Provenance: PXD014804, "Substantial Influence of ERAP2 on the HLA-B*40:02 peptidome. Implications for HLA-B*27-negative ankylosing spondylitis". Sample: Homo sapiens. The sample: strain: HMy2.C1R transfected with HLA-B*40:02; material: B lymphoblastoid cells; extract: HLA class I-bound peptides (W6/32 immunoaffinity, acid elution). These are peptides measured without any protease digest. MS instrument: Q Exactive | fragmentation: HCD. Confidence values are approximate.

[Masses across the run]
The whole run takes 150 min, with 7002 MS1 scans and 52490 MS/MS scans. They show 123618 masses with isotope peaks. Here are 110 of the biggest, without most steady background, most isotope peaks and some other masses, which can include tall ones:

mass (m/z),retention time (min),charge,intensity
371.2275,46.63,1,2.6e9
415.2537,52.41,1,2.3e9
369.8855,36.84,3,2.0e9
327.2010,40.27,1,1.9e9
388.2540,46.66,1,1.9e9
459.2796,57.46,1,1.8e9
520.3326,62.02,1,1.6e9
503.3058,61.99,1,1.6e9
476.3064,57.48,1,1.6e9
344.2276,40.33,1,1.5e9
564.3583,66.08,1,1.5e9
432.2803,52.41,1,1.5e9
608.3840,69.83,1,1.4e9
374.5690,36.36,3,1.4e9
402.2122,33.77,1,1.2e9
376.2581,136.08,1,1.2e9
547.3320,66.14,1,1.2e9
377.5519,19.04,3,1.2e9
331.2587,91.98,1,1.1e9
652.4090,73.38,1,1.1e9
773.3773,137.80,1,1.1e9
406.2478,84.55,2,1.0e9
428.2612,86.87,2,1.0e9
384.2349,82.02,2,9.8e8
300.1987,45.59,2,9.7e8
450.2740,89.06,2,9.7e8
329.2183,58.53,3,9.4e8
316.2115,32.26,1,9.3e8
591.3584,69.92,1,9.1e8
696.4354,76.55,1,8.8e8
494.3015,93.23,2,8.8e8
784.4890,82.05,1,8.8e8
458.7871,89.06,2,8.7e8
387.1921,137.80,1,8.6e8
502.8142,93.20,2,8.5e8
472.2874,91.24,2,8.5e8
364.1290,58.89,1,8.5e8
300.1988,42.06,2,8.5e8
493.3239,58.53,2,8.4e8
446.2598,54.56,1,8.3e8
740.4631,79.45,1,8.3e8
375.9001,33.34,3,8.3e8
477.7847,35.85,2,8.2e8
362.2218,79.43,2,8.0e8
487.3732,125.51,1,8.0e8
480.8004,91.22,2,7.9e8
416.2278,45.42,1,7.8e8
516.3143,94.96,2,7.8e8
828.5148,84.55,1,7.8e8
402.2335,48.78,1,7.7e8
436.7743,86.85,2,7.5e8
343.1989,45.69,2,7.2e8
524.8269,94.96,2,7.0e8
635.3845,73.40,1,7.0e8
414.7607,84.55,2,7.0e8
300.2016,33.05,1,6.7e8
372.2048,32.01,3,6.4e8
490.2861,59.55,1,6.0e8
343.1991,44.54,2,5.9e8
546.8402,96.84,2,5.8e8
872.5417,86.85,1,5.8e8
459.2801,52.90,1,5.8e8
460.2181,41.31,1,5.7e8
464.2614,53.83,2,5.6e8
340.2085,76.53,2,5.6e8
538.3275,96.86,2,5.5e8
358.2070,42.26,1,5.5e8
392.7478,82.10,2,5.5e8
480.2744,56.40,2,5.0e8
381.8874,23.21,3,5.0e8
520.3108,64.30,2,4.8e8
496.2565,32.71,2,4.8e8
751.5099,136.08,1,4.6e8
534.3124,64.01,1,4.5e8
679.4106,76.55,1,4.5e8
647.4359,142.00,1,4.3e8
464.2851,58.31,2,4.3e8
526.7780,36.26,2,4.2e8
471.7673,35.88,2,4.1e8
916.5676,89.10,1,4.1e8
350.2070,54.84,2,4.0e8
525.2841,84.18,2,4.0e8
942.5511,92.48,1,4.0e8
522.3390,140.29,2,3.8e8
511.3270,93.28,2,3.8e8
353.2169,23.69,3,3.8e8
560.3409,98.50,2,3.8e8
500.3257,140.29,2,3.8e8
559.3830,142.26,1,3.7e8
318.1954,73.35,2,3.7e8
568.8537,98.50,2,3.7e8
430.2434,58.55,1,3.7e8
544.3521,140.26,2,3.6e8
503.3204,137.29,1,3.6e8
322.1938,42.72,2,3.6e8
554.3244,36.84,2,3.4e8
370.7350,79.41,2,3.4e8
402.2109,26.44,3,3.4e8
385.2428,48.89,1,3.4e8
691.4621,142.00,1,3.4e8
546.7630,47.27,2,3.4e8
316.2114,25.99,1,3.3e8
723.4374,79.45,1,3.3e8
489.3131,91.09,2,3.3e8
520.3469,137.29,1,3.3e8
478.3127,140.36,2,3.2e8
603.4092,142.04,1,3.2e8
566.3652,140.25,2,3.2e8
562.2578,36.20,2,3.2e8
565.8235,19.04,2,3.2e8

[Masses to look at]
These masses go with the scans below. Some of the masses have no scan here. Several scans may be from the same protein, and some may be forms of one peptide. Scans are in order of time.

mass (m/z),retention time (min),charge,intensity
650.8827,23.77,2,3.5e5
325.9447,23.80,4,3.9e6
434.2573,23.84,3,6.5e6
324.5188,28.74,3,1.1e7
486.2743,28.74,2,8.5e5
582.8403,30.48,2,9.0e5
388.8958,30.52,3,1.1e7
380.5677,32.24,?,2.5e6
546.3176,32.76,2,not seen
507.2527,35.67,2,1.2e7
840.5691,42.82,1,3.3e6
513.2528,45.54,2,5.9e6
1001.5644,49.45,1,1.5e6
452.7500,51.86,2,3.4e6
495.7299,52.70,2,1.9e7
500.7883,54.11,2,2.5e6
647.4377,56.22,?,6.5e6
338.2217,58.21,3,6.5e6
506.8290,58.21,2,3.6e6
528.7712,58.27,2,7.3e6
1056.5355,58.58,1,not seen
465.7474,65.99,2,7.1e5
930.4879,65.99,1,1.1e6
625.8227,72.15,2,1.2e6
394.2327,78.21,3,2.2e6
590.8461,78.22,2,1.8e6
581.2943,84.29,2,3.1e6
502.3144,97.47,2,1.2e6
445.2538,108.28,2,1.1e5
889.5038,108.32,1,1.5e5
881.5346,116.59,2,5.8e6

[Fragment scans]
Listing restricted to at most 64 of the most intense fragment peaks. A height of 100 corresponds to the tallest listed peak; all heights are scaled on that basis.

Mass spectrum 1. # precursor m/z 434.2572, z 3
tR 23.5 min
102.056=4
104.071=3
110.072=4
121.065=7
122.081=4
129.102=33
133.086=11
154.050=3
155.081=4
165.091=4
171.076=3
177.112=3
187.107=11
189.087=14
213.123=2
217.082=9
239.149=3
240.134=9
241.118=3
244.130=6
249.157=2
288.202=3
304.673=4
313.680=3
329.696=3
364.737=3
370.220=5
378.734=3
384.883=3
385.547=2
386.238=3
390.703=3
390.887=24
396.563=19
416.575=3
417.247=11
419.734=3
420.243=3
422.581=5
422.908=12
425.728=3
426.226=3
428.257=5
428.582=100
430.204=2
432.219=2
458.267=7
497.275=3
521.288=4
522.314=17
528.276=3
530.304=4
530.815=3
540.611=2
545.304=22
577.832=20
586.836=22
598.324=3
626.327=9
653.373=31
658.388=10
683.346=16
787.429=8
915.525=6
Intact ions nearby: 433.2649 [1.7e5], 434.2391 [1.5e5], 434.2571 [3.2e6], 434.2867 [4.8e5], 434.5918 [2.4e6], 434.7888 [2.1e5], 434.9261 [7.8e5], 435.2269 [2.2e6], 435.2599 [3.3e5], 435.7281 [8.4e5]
Possible sequences:
- KEKKELQERL (near certain)
Interpreted peaks:
m/z 428.582: precursor-NH3+++
m/z 545.304: y4
m/z 586.836: y9++
m/z 577.832: y9-H2O++
m/z 522.314: y8++
m/z 417.247: y3
m/z 658.388: y5
m/z 240.134: b2-H2O
m/z 787.429: y6
m/z 121.065: b2-NH3++
m/z 458.267: y7++
m/z 915.525: y7
m/z 370.220: b6-NH3++
m/z 428.257: precursor-H2O+++
m/z 102.056: Imm-E
m/z 528.276: y4-NH3
m/z 378.734: b6++
m/z 313.680: b5-NH3++
m/z 241.118: b2-NH3
m/z 386.238: b3
m/z 288.202: y2
m/z 329.696: y5++
m/z 249.157: b4-NH3++

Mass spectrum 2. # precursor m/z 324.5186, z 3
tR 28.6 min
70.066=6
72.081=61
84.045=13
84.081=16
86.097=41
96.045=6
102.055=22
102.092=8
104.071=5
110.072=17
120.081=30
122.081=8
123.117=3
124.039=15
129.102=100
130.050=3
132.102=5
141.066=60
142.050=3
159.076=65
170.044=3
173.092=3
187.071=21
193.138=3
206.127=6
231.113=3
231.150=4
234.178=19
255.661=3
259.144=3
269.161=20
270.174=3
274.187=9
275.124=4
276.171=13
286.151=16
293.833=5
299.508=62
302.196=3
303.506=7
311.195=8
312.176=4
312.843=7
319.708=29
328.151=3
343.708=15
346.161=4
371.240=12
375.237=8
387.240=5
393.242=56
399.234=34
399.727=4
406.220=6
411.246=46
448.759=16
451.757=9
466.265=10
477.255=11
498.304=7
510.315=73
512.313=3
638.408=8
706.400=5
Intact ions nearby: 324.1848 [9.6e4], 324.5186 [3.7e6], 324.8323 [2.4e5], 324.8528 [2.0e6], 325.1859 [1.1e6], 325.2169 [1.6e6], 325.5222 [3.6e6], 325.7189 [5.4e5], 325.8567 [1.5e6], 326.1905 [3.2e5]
Possible sequences:
- GEFKVHRV (near certain)
Interpreted peaks:
m/z 510.315: y4
m/z 159.076: a2
m/z 72.081: Imm-V
m/z 393.242: y6++
m/z 411.246: y3
m/z 120.081: Imm-F
m/z 319.708: y5++
m/z 102.055: Imm-E
m/z 187.071: b2
m/z 110.072: Imm-H
m/z 448.759: y7-H2O++
m/z 84.081: Imm-K-NH3
m/z 276.171: int FK
m/z 84.045: Imm-E-H2O
m/z 274.187: y2
m/z 375.237: int FKV
m/z 638.408: y5
m/z 311.195: y5-NH3++
m/z 206.127: y3++
m/z 255.661: y4++

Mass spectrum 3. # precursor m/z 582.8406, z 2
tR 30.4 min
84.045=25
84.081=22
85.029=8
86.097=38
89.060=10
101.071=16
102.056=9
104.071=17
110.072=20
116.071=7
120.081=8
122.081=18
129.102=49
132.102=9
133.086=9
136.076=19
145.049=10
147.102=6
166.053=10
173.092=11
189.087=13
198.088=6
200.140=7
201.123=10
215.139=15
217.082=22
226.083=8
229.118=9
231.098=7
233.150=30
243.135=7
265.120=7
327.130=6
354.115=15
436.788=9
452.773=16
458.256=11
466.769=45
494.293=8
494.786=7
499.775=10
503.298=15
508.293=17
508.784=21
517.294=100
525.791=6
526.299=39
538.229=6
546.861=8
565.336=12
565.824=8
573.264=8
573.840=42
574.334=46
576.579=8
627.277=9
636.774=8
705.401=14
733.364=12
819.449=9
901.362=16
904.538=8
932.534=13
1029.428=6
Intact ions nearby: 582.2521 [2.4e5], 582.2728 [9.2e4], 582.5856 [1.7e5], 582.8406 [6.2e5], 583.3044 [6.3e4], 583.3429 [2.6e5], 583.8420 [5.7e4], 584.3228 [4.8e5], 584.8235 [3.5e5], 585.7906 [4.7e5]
Possible sequences:
- YERKKNLTL (near certain)
Interpreted peaks:
m/z 517.294: b8++
m/z 466.769: b7++
m/z 573.840: precursor-H2O++
m/z 86.097: Imm-L/I
m/z 233.150: y2
m/z 84.045: Imm-E-H2O
m/z 84.081: Imm-K-NH3
m/z 508.784: b8-NH3++
m/z 136.076: Imm-Y
m/z 508.293: b8-H2O++
m/z 215.139: y2-H2O
m/z 705.401: b5
m/z 932.534: b7
m/z 458.256: b7-NH3++
m/z 436.788: y7++
m/z 132.102: y1
m/z 819.449: b6
m/z 102.056: Imm-E
m/z 904.538: a7
m/z 265.120: a2

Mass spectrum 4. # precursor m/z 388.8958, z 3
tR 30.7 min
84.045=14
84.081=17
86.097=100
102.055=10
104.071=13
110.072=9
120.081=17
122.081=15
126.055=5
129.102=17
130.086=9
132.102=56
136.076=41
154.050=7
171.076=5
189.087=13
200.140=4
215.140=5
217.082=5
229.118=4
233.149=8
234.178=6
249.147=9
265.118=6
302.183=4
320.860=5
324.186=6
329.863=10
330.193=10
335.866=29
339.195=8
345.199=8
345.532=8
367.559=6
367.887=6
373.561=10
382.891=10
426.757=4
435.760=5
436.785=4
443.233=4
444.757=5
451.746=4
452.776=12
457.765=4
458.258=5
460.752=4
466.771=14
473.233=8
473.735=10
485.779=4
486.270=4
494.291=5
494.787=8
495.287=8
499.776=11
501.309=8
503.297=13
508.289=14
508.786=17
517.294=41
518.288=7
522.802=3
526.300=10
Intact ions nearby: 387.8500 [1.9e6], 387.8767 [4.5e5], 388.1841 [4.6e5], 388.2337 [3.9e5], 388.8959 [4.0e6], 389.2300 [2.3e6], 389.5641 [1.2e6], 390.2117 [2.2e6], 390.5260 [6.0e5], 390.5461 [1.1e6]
Same neutral mass as scan 3, in a different charge state and at about the same time. Shared peaks include scan 3's b7++, b8++, y1, y2 and y7++.
Possible sequences:
- YERKKNLTL (near certain)
Interpreted peaks:
m/z 86.097: Imm-L/I
m/z 132.102: y1
m/z 136.076: Imm-Y
m/z 517.294: b8++
m/z 84.081: Imm-K-NH3
m/z 508.786: b8-NH3++
m/z 508.289: b8-H2O++
m/z 466.771: b7++
m/z 84.045: Imm-E-H2O
m/z 102.055: Imm-E
m/z 382.891: precursor-H2O+++
m/z 233.149: y2
m/z 501.309: y8++
m/z 265.118: a2
m/z 215.140: y2-H2O
m/z 458.258: b7-NH3++
m/z 436.785: y7++
m/z 457.765: b7-H2O++

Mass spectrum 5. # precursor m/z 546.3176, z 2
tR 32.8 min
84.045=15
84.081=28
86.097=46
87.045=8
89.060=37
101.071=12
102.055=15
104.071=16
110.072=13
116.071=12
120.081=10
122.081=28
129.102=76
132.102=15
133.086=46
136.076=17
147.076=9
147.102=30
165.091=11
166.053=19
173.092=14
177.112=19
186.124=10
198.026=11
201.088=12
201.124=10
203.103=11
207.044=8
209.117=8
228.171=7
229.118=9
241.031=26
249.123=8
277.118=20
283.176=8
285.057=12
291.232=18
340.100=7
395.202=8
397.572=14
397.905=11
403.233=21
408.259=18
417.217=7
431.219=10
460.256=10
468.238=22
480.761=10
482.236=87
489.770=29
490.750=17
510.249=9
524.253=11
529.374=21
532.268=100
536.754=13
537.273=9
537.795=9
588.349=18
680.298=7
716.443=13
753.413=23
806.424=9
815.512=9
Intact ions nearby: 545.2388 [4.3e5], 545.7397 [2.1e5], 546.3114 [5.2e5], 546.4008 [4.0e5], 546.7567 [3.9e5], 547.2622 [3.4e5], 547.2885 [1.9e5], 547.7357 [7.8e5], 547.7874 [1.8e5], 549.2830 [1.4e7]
Possible sequences:
- FEVKKGDRI (very likely)
Interpreted peaks:
m/z 86.097: Imm-L/I
m/z 84.081: Imm-K-NH3
m/z 403.233: y3
m/z 277.118: b2
m/z 408.259: y7++
m/z 588.349: y5
m/z 132.102: y1
m/z 102.055: Imm-E
m/z 84.045: Imm-E-H2O
m/z 716.443: y6
m/z 120.081: Imm-F
m/z 480.761: b8++
m/z 460.256: y4
m/z 815.512: y7
m/z 537.795: precursor-NH3++
m/z 249.123: a2

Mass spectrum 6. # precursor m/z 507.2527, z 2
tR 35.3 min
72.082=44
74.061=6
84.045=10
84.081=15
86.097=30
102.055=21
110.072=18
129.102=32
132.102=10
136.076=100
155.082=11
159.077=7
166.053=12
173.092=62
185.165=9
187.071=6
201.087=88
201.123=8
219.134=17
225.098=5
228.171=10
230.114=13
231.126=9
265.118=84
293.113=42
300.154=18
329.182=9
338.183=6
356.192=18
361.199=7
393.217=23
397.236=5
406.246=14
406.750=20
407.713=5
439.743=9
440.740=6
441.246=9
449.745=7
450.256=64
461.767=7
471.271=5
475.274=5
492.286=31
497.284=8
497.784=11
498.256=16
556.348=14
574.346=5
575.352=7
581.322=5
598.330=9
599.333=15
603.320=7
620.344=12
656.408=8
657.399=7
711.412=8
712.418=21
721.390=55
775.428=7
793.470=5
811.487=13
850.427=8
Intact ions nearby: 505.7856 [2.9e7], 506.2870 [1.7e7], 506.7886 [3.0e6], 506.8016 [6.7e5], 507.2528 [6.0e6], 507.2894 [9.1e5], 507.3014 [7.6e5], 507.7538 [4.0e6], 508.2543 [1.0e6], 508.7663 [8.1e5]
Possible sequences:
- YETQVKVM(+15.99) (near certain)
Interpreted peaks:
m/z 136.076: Imm-Y
m/z 265.118: y2
m/z 721.390: y6
m/z 72.082: Imm-V
m/z 293.113: b2
m/z 492.286: y4
m/z 393.217: y3
m/z 102.055: Imm-E
m/z 84.081: Imm-K-NH3
m/z 556.348: y5-CH4SO
m/z 620.344: y5
m/z 166.053: y1
m/z 84.045: Imm-E-H2O
m/z 329.182: int TQV
m/z 201.123: y2-CH4SO
m/z 850.427: y7
m/z 603.320: y5-NH3
m/z 361.199: y6++
m/z 74.061: Imm-T

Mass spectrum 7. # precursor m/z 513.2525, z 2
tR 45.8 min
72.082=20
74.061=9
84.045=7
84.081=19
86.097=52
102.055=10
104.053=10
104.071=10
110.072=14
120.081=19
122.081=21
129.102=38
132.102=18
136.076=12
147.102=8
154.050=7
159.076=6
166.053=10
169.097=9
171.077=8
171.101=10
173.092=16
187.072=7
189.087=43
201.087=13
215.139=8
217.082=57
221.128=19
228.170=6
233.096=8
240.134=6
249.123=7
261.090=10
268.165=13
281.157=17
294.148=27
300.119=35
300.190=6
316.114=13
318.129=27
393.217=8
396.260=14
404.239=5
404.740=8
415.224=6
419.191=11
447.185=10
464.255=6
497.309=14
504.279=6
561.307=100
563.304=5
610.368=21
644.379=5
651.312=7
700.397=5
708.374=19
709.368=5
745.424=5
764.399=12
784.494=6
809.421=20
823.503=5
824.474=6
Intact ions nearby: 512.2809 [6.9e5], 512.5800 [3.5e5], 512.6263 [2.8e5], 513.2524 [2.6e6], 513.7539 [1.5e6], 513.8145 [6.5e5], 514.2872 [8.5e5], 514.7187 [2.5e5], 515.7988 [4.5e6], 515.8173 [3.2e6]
Possible sequences:
- SETFPAVKM(+15.99) (near certain)
Interpreted peaks:
m/z 561.307: y5
m/z 217.082: b2
m/z 189.087: a2
m/z 300.119: b3-H2O
m/z 318.129: b3
m/z 294.148: y2
m/z 72.082: Imm-V
m/z 809.421: y7
m/z 708.374: y6
m/z 84.081: Imm-K-NH3
m/z 120.081: Imm-F
m/z 221.128: int TF-CO
m/z 281.157: y5++
m/z 396.260: int PAVK
m/z 497.309: y5-CH4SO
m/z 268.165: int PAV
m/z 447.185: b4-H2O
m/z 166.053: y1
m/z 102.055: Imm-E
m/z 104.053: Imm-M
m/z 74.061: Imm-T
m/z 169.097: int PA
m/z 393.217: y3
m/z 84.045: Imm-E-H2O
m/z 249.123: int TF
m/z 464.255: y4
m/z 228.170: int VK
m/z 745.424: y7-CH4SO
m/z 644.379: y6-CH4SO

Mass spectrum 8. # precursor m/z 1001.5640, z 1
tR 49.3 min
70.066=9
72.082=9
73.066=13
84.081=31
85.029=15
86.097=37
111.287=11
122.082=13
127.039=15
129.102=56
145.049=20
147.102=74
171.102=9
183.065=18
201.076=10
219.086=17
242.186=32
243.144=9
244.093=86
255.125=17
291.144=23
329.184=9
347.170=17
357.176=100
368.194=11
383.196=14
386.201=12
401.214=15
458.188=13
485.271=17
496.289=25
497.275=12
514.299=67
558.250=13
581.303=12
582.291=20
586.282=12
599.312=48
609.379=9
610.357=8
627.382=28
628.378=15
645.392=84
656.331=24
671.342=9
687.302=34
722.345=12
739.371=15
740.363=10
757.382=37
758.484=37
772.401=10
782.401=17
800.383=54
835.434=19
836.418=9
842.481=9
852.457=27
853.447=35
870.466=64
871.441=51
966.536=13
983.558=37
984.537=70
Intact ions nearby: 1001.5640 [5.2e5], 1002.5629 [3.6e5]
Possible sequences:
- NEIKNGTIL (near certain)
Interpreted peaks:
m/z 357.176: b3
m/z 244.093: b2
m/z 645.392: y6
m/z 984.537: precursor-NH3
m/z 870.466: b8
m/z 599.312: b5
m/z 86.097: Imm-L/I
m/z 983.558: precursor-H2O
m/z 757.382: b7
m/z 853.447: b8-NH3
m/z 242.186: int IK
m/z 84.081: Imm-K-NH3
m/z 627.382: y6-H2O
m/z 852.457: b8-H2O
m/z 656.331: b6
m/z 582.291: b5-NH3
m/z 485.271: b4
m/z 739.371: b7-H2O
m/z 401.214: int KNGT
m/z 581.303: b5-H2O
m/z 386.201: int NGTI
m/z 243.144: int KN
m/z 329.184: a3

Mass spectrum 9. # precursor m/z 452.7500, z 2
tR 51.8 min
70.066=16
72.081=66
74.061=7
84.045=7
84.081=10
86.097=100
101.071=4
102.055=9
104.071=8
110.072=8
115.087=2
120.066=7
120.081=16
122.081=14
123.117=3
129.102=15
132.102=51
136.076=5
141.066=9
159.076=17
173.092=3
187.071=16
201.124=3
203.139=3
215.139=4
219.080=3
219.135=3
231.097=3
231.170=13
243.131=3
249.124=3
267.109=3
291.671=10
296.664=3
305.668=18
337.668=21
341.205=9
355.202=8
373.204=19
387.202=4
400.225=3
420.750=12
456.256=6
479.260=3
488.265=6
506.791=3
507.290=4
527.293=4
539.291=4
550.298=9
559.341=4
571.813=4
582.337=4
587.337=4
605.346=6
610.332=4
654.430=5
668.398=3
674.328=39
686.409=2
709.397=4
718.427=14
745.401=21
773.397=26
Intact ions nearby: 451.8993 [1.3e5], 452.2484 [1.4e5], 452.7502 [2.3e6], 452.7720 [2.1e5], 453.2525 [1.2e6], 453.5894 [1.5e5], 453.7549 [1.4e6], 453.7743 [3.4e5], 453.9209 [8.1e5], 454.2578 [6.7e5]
Possible sequences:
- GELRAM(+15.99)VL (near certain)
Interpreted peaks:
m/z 86.097: Imm-L/I
m/z 72.081: Imm-V
m/z 132.102: y1
m/z 674.328: b6
m/z 773.397: b7
m/z 745.401: a7
m/z 337.668: b6++
m/z 159.076: a2
m/z 187.071: b2
m/z 718.427: y6
m/z 231.170: y2
m/z 420.750: precursor-CH4SO++
m/z 102.055: Imm-E
m/z 84.045: Imm-E-H2O
m/z 456.256: b4
m/z 488.265: int LRAM(+15.99)
m/z 605.346: y5
m/z 654.430: y6-CH4SO
m/z 610.332: b6-CH4SO
m/z 527.293: b5
m/z 709.397: b7-CH4SO
m/z 387.202: b7++
m/z 219.080: int AM(+15.99)

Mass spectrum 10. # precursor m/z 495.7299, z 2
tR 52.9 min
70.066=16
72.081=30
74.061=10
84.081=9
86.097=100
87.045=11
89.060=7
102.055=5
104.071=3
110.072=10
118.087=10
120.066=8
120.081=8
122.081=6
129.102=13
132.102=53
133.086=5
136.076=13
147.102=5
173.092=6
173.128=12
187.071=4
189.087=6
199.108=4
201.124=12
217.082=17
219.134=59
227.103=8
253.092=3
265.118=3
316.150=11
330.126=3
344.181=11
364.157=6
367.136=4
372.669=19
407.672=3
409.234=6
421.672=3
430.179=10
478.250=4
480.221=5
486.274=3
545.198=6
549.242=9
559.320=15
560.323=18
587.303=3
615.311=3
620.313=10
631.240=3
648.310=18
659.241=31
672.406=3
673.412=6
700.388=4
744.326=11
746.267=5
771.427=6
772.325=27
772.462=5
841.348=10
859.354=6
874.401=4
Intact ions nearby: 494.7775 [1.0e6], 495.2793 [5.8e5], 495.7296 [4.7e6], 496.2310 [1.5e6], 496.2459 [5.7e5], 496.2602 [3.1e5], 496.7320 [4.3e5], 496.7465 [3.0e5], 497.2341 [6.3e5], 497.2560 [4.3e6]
Possible sequences:
- YEHDNISL (near certain)
Interpreted peaks:
m/z 86.097: Imm-L/I
m/z 219.134: y2
m/z 132.102: y1
m/z 659.241: b5
m/z 772.325: b6
m/z 136.076: Imm-Y
m/z 201.124: y2-H2O
m/z 744.326: a6
m/z 841.348: b7-H2O
m/z 110.072: Imm-H
m/z 859.354: b7
m/z 545.198: b4
m/z 480.221: int HDNI
m/z 102.055: Imm-E
m/z 367.136: int HDN
m/z 253.092: int HD
m/z 330.126: b5++
m/z 421.672: b7-NH3++
m/z 265.118: a2

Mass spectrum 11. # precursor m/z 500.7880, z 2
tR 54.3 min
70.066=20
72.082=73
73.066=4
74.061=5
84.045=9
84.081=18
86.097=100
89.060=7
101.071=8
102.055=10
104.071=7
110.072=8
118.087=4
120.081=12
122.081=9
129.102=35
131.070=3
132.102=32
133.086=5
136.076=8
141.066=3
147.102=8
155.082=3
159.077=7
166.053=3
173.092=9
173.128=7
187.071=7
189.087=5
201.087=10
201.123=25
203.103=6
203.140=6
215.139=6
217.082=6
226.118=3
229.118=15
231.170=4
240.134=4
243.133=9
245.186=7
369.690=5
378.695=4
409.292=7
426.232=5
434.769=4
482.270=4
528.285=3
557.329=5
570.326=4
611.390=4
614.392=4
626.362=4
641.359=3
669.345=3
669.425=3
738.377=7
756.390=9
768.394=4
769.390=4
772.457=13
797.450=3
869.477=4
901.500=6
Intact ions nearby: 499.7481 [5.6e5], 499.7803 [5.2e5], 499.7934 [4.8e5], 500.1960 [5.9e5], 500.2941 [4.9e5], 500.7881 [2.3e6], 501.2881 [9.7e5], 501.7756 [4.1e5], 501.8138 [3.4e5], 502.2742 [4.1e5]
Possible sequences:
- VEKSPQSLL (near certain)
Interpreted peaks:
m/z 86.097: Imm-L/I
m/z 72.082: Imm-V
m/z 132.102: y1
m/z 201.123: a2
m/z 70.066: Imm-P
m/z 84.081: Imm-K-NH3
m/z 229.118: b2
m/z 772.457: y7
m/z 102.055: Imm-E
m/z 756.390: b7
m/z 84.045: Imm-E-H2O
m/z 101.071: Imm-Q
m/z 245.186: y2
m/z 738.377: b7-H2O
m/z 901.500: y8
m/z 426.232: b4-H2O
m/z 369.690: b7-H2O++
m/z 557.329: y5
m/z 869.477: b8
m/z 378.695: b7++
m/z 226.118: int PQ

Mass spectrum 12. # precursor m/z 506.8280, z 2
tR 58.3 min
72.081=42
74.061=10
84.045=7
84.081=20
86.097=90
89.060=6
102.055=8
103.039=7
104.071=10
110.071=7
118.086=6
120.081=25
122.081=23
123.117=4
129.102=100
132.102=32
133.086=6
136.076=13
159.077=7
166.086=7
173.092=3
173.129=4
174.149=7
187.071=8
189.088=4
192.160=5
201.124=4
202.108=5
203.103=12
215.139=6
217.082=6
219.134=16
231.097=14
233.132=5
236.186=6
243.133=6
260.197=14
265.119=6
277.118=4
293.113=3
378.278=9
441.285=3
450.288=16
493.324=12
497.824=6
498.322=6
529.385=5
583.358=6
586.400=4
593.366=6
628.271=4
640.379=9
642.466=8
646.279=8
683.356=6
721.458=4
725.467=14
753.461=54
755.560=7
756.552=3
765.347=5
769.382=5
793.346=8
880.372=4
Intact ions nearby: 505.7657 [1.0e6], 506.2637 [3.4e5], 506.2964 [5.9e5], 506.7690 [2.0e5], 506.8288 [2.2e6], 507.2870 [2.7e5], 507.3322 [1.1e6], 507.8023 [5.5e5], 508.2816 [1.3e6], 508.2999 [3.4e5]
Possible sequences:
- IERAIGLKL (near certain)
Interpreted peaks:
m/z 86.097: Imm-L/I
m/z 753.461: b7
m/z 132.102: y1
m/z 84.081: Imm-K-NH3
m/z 450.288: y8++
m/z 260.197: y2
m/z 725.467: a7
m/z 640.379: b6
m/z 102.055: Imm-E
m/z 84.045: Imm-E-H2O
m/z 498.322: precursor-NH3++
m/z 215.139: a2
m/z 243.133: b2
m/z 497.824: precursor-H2O++
m/z 583.358: b5
m/z 441.285: b8++

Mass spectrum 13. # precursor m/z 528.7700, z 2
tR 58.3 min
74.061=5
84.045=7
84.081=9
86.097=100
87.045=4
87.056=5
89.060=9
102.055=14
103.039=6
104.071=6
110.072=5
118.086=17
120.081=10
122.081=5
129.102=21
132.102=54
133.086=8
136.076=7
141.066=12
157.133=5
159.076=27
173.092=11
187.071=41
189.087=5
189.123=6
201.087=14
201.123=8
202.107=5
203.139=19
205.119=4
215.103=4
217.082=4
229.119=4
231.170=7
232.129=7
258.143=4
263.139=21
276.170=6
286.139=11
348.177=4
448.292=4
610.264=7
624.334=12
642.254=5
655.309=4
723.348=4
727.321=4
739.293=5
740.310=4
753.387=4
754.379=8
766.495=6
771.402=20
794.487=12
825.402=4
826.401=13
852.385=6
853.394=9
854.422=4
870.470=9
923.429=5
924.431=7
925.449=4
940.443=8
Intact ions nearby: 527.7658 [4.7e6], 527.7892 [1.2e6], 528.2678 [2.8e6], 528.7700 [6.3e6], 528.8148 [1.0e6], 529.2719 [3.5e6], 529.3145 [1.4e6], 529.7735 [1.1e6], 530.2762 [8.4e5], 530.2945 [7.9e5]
Possible sequences:
- GEVFKTYNV (near certain)
Interpreted peaks:
m/z 187.071: b2
m/z 159.076: a2
m/z 771.402: y6
m/z 118.086: y1
m/z 102.055: Imm-E
m/z 624.334: y5
m/z 286.139: b3
m/z 120.081: Imm-F
m/z 84.081: Imm-K-NH3
m/z 870.470: y7
m/z 754.379: y6-NH3
m/z 136.076: Imm-Y
m/z 84.045: Imm-E-H2O
m/z 232.129: y2
m/z 87.056: Imm-N
m/z 74.061: Imm-T
m/z 215.103: y2-NH3
m/z 753.387: y6-H2O
m/z 258.143: a3

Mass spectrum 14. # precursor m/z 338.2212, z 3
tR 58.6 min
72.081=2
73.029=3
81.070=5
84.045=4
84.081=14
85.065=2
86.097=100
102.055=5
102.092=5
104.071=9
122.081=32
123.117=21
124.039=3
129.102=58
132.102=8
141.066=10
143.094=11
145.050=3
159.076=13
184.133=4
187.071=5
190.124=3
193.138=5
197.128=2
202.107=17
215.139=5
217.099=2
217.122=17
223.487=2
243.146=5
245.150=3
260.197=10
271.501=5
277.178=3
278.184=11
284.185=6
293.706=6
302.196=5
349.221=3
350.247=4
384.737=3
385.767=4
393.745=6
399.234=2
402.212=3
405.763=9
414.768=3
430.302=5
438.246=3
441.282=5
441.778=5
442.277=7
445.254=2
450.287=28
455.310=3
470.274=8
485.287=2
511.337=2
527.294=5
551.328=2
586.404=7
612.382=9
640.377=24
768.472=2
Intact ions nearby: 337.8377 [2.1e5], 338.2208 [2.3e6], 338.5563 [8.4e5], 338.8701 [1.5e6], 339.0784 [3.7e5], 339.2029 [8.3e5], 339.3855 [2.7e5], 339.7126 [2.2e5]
Same neutral mass as scan 12, at another charge and at about the same time. The peaks in common include scan 12's b6, b8++, y1, y2 and y8++.
Possible sequences:
- IERAIGLKL (near certain)
Interpreted peaks:
m/z 86.097: Imm-L/I
m/z 450.287: y8++
m/z 640.377: b6
m/z 84.081: Imm-K-NH3
m/z 260.197: y2
m/z 612.382: a6
m/z 470.274: b4
m/z 132.102: y1
m/z 442.277: a4
m/z 430.302: y4
m/z 102.055: Imm-E
m/z 441.282: b8++
m/z 215.139: a2
m/z 441.778: y8-NH3++
m/z 84.045: Imm-E-H2O
m/z 385.767: y7++
m/z 399.234: b3

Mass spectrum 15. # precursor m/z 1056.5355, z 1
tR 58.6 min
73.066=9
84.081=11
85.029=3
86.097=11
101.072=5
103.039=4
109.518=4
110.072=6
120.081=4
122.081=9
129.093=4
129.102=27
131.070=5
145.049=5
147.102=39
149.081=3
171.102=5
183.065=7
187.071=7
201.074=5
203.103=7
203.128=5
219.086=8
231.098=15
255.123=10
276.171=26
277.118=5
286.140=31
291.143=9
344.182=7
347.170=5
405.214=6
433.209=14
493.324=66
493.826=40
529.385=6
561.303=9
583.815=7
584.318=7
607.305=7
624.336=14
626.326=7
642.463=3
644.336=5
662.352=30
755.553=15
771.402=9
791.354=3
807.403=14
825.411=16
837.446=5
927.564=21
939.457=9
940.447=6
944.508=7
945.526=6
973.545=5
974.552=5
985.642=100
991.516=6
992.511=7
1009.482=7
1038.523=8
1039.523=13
Same neutral mass as scan 13, in a different charge state and at about the same time. The peaks in common include that scan's b2, b3, y5 and y6.
Possible sequences:
- GEVFKTYNV (near certain)
Interpreted peaks:
m/z 286.140: b3
m/z 662.352: b6
m/z 825.411: b7
m/z 433.209: b4
m/z 624.336: y5
m/z 807.403: b7-H2O
m/z 84.081: Imm-K-NH3
m/z 561.303: b5
m/z 771.402: y6
m/z 939.457: b8
m/z 1038.523: precursor-H2O
m/z 607.305: y5-NH3
m/z 187.071: b2
m/z 405.214: a4
m/z 644.336: b6-H2O
m/z 120.081: Imm-F

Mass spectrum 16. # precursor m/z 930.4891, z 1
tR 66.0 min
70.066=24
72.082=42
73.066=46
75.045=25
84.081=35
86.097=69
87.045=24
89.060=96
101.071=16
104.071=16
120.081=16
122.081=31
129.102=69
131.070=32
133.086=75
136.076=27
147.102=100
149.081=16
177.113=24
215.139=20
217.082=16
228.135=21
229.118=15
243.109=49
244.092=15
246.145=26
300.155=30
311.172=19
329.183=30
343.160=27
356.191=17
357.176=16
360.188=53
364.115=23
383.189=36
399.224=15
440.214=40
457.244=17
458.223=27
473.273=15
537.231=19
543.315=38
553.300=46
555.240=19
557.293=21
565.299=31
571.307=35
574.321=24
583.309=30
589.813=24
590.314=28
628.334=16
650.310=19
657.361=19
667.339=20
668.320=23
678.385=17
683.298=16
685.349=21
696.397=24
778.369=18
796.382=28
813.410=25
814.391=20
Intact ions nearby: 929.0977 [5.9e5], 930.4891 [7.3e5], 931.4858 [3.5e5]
Possible sequences:
- GEGITLNQV (near certain)
Interpreted peaks:
m/z 86.097: Imm-L/I
m/z 360.188: y3
m/z 553.300: b6-H2O
m/z 72.082: Imm-V
m/z 440.214: b5-H2O
m/z 543.315: a6
m/z 571.307: b6
m/z 329.183: a4
m/z 300.155: int EGI
m/z 796.382: b8-NH3
m/z 458.223: b5
m/z 246.145: y2
m/z 813.410: b8
m/z 574.321: y5
m/z 668.320: b7-NH3
m/z 557.293: y5-NH3
m/z 685.349: b7
m/z 228.135: y2-H2O
m/z 667.339: b7-H2O
m/z 457.244: int TLNQ
m/z 356.191: int LNQ
m/z 357.176: b4
m/z 101.071: Imm-Q
m/z 244.092: b3
m/z 473.273: y4

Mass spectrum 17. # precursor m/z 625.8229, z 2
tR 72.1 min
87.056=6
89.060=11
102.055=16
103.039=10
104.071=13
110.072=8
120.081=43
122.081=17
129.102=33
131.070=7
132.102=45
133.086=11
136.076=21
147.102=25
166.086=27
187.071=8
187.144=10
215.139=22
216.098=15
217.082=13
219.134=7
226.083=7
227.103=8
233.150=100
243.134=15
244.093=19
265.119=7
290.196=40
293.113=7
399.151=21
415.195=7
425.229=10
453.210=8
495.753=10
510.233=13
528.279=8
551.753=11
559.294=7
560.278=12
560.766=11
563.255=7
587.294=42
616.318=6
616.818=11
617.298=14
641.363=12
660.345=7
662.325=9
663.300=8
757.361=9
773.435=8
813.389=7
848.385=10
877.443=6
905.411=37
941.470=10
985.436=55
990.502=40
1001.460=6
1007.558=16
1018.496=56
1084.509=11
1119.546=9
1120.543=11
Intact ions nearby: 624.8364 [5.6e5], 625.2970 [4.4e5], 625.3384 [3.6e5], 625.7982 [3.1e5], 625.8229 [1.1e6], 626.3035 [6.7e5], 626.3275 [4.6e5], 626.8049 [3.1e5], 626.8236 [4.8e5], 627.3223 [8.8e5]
Possible sequences:
- NEYRVGEGITL (near certain)
Interpreted peaks:
m/z 233.150: y2
m/z 1018.496: b9
m/z 132.102: y1
m/z 990.502: a9
m/z 905.411: b8
m/z 215.139: y2-H2O
m/z 136.076: Imm-Y
m/z 244.093: b2
m/z 1007.558: y9
m/z 102.055: Imm-E
m/z 216.098: a2
m/z 560.278: b10++
m/z 616.818: precursor-H2O++
m/z 1120.543: b10 M+1
m/z 848.385: b7
m/z 1119.546: b10
m/z 662.325: b5
m/z 453.210: b8++
m/z 187.071: int GE
m/z 226.083: b2-H2O
m/z 265.119: int EY-CO
m/z 563.255: b4
m/z 293.113: int EY
m/z 1001.460: b9-NH3
m/z 87.056: a1

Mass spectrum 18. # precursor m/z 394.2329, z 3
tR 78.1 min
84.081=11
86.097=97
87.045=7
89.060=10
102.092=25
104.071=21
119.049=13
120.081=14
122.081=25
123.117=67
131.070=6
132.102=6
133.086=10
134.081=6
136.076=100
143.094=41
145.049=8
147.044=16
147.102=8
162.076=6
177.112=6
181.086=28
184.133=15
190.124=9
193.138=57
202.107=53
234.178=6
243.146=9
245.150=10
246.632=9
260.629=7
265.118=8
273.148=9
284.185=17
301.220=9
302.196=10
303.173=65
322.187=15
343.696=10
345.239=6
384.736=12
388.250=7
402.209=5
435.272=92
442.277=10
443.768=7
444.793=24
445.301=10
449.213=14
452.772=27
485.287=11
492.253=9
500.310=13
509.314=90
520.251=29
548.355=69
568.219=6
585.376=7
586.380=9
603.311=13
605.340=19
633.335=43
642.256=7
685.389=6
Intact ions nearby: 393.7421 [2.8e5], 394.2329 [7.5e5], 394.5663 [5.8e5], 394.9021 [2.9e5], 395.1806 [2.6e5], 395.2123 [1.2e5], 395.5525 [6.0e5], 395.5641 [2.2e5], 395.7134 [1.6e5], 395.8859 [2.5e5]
Possible sequences:
- YERAIIFRL (near certain)
Interpreted peaks:
m/z 136.076: Imm-Y
m/z 86.097: Imm-L/I
m/z 435.272: y3
m/z 509.314: y8++
m/z 548.355: y4
m/z 633.335: b5
m/z 520.251: b4
m/z 444.793: y7++
m/z 605.340: a5
m/z 120.081: Imm-F
m/z 449.213: b3
m/z 500.310: y8-H2O++
m/z 492.253: a4
m/z 265.118: a2
m/z 260.629: b4++
m/z 132.102: y1

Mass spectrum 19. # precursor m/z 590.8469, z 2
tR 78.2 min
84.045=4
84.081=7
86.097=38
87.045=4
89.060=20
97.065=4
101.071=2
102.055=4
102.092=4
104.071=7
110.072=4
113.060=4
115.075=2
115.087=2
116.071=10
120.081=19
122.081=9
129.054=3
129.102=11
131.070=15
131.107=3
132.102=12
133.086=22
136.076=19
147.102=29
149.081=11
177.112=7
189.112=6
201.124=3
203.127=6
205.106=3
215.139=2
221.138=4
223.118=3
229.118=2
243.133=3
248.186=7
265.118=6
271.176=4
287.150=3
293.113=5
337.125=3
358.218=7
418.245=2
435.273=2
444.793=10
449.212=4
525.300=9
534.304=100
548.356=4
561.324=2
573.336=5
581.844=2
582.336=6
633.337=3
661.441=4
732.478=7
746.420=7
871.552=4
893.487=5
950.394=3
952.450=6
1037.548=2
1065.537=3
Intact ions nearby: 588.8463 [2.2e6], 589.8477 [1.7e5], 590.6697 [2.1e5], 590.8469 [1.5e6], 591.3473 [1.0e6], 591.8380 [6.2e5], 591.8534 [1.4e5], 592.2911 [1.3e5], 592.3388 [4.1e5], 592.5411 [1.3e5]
The same neutral mass as scan 18, at another charge and at about the same time. Recurring here: scan 18's b3, b5, y1, y3, y4 and y7++.
Possible sequences:
- YERAIIFRL (near certain)
Interpreted peaks:
m/z 86.097: Imm-L/I
m/z 136.076: Imm-Y
m/z 120.081: Imm-F
m/z 132.102: y1
m/z 444.793: y7++
m/z 525.300: b8++
m/z 732.478: y6
m/z 746.420: b6
m/z 265.118: a2
m/z 582.336: precursor-NH3++
m/z 293.113: b2
m/z 893.487: b7
m/z 271.176: y2-NH3
m/z 871.552: y7-NH3
m/z 84.045: Imm-E-H2O
m/z 548.356: y4
m/z 102.055: Imm-E
m/z 449.212: b3
m/z 661.441: y5
m/z 633.337: b5
m/z 435.273: y3
m/z 581.844: precursor-H2O++
m/z 418.245: y3-NH3

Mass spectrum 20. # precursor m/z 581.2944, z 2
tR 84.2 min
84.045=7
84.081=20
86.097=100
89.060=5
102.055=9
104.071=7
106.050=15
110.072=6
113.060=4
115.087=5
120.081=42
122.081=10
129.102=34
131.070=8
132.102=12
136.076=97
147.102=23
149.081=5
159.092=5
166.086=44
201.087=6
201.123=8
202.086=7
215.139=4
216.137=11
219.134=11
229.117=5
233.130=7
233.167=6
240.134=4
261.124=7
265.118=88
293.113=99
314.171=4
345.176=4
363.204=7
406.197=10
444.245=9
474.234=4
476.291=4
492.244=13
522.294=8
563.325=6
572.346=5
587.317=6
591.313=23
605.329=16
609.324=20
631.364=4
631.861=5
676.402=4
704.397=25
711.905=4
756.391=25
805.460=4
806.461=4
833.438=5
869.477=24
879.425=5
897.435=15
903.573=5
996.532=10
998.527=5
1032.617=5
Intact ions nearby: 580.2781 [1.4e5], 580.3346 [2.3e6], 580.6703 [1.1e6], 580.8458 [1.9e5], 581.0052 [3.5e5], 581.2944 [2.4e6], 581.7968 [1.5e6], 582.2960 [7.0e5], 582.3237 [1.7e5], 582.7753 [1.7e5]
Possible sequences:
- YEIFSKEVF (near certain)
Interpreted peaks:
m/z 86.097: Imm-L/I
m/z 293.113: b2
m/z 136.076: Imm-Y
m/z 265.118: a2
m/z 166.086: y1
m/z 120.081: Imm-F
m/z 756.391: y6
m/z 869.477: y7
m/z 591.313: y5-H2O
m/z 84.081: Imm-K-NH3
m/z 609.324: y5
m/z 897.435: b7
m/z 492.244: int FSKE
m/z 406.197: b3
m/z 444.245: int SKEV
m/z 102.055: Imm-E
m/z 522.294: y4
m/z 201.123: int EV-CO
m/z 363.204: int FSK
m/z 84.045: Imm-E-H2O
m/z 229.117: int EV
m/z 998.527: y8
m/z 879.425: b7-H2O
m/z 345.176: int SKE

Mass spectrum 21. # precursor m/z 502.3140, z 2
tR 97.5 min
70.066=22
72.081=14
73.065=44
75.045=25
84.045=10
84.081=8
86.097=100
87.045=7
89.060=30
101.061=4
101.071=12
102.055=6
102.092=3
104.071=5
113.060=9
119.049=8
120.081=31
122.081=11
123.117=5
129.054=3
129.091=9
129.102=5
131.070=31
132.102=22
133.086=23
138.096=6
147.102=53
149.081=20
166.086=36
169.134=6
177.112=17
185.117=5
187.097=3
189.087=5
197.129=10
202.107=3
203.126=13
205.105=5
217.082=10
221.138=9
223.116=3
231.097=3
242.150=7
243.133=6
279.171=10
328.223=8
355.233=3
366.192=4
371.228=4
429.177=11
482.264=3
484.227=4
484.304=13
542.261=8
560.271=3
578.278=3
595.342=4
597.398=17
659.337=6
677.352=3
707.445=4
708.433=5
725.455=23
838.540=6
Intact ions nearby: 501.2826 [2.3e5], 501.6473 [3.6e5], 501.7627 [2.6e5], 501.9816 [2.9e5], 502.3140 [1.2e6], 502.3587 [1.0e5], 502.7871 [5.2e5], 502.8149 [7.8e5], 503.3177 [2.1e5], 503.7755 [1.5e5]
Possible sequences:
- KELLIQIF (near certain)
Interpreted peaks:
m/z 86.097: Imm-L/I
m/z 166.086: y1
m/z 120.081: Imm-F
m/z 725.455: b6
m/z 597.398: b5
m/z 101.071: Imm-Q
m/z 84.045: Imm-E-H2O
m/z 279.171: y2
m/z 84.081: Imm-K-NH3
m/z 102.055: Imm-E
m/z 838.540: b7
m/z 708.433: b6-NH3
m/z 371.228: b3
m/z 707.445: b6-H2O
m/z 355.233: int LIQ

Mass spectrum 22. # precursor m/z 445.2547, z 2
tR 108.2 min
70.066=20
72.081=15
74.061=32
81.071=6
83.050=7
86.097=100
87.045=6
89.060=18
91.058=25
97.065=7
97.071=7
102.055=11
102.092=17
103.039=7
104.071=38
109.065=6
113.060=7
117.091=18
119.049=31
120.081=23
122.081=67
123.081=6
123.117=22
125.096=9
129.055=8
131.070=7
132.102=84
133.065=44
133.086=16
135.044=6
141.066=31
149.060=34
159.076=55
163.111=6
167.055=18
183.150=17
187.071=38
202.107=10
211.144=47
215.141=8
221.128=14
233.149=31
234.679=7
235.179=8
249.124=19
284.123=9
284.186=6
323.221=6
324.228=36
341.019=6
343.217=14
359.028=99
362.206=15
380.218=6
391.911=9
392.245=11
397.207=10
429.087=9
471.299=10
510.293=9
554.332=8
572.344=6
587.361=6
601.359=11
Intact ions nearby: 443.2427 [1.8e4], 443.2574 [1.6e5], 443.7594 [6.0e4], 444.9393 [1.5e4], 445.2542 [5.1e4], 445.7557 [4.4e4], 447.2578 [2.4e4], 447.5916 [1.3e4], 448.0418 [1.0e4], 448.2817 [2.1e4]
Possible sequences:
- GEPLIFTL (near certain)
Interpreted peaks:
m/z 86.097: Imm-L/I
m/z 132.102: y1
m/z 159.076: a2
m/z 187.071: b2
m/z 324.228: int PLI
m/z 74.061: Imm-T
m/z 233.149: y2
m/z 120.081: Imm-F
m/z 70.066: Imm-P
m/z 362.206: y3-H2O
m/z 102.055: Imm-E
m/z 471.299: int PLIF
m/z 397.207: b4
m/z 510.293: b5
m/z 284.123: b3
m/z 215.141: y2-H2O
m/z 572.344: int PLIFT
m/z 380.218: y3

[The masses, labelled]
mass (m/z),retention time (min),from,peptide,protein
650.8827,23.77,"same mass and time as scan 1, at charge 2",KEKKELQERL,EIF3A
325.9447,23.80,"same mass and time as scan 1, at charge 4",KEKKELQERL,EIF3A
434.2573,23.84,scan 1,KEKKELQERL,EIF3A
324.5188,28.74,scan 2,GEFKVHRV,UTP4
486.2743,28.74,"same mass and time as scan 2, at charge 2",GEFKVHRV,UTP4
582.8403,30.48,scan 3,YERKKNLTL,ALG2
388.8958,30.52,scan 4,YERKKNLTL,ALG2
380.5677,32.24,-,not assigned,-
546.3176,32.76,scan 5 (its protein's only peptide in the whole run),FEVKKGDRI,DUT (rests on one peptide)
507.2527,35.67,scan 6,YETQVKVM(+15.99),TARDBP
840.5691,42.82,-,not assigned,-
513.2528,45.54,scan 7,SETFPAVKM(+15.99),AP4B1
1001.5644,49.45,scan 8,NEIKNGTIL,ELMO1
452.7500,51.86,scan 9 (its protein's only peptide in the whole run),GELRAM(+15.99)VL,PSME2 (rests on one peptide)
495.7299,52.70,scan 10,YEHDNISL,UTP4
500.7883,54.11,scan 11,VEKSPQSLL,BRAT1
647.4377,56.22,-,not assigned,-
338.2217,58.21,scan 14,IERAIGLKL,EDF1
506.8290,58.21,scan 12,IERAIGLKL,EDF1
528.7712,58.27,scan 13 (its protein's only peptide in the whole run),GEVFKTYNV,PSEN1 (rests on one peptide)
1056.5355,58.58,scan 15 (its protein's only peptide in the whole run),GEVFKTYNV,PSEN1 (rests on one peptide)
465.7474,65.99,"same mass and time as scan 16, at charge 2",GEGITLNQV,SUV39H1
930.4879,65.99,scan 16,GEGITLNQV,SUV39H1
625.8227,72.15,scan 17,NEYRVGEGITL,SUV39H1
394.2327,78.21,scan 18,YERAIIFRL,STOM
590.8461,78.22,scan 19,YERAIIFRL,STOM
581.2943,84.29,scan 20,YEIFSKEVF,TDG
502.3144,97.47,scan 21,KELLIQIF,BRIX1
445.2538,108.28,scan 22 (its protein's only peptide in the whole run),GEPLIFTL,PNPLA6 (rests on one peptide)
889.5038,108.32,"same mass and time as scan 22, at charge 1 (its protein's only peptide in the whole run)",GEPLIFTL,PNPLA6 (rests on one peptide)
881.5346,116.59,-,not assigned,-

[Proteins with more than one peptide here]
- Scans 2 and 10: 2 peptides of U3 small nucleolar RNA-associated protein 4 homolog (UTP4, Q969X6). These scans cover residues 2-9 and 420-427 of its 686 residues.
- Scans 16 and 17: 2 peptides of Histone-lysine N-methyltransferase SUV39H1 (SUV39H1, O43463). These scans cover residues 164-177 of its 412 residues.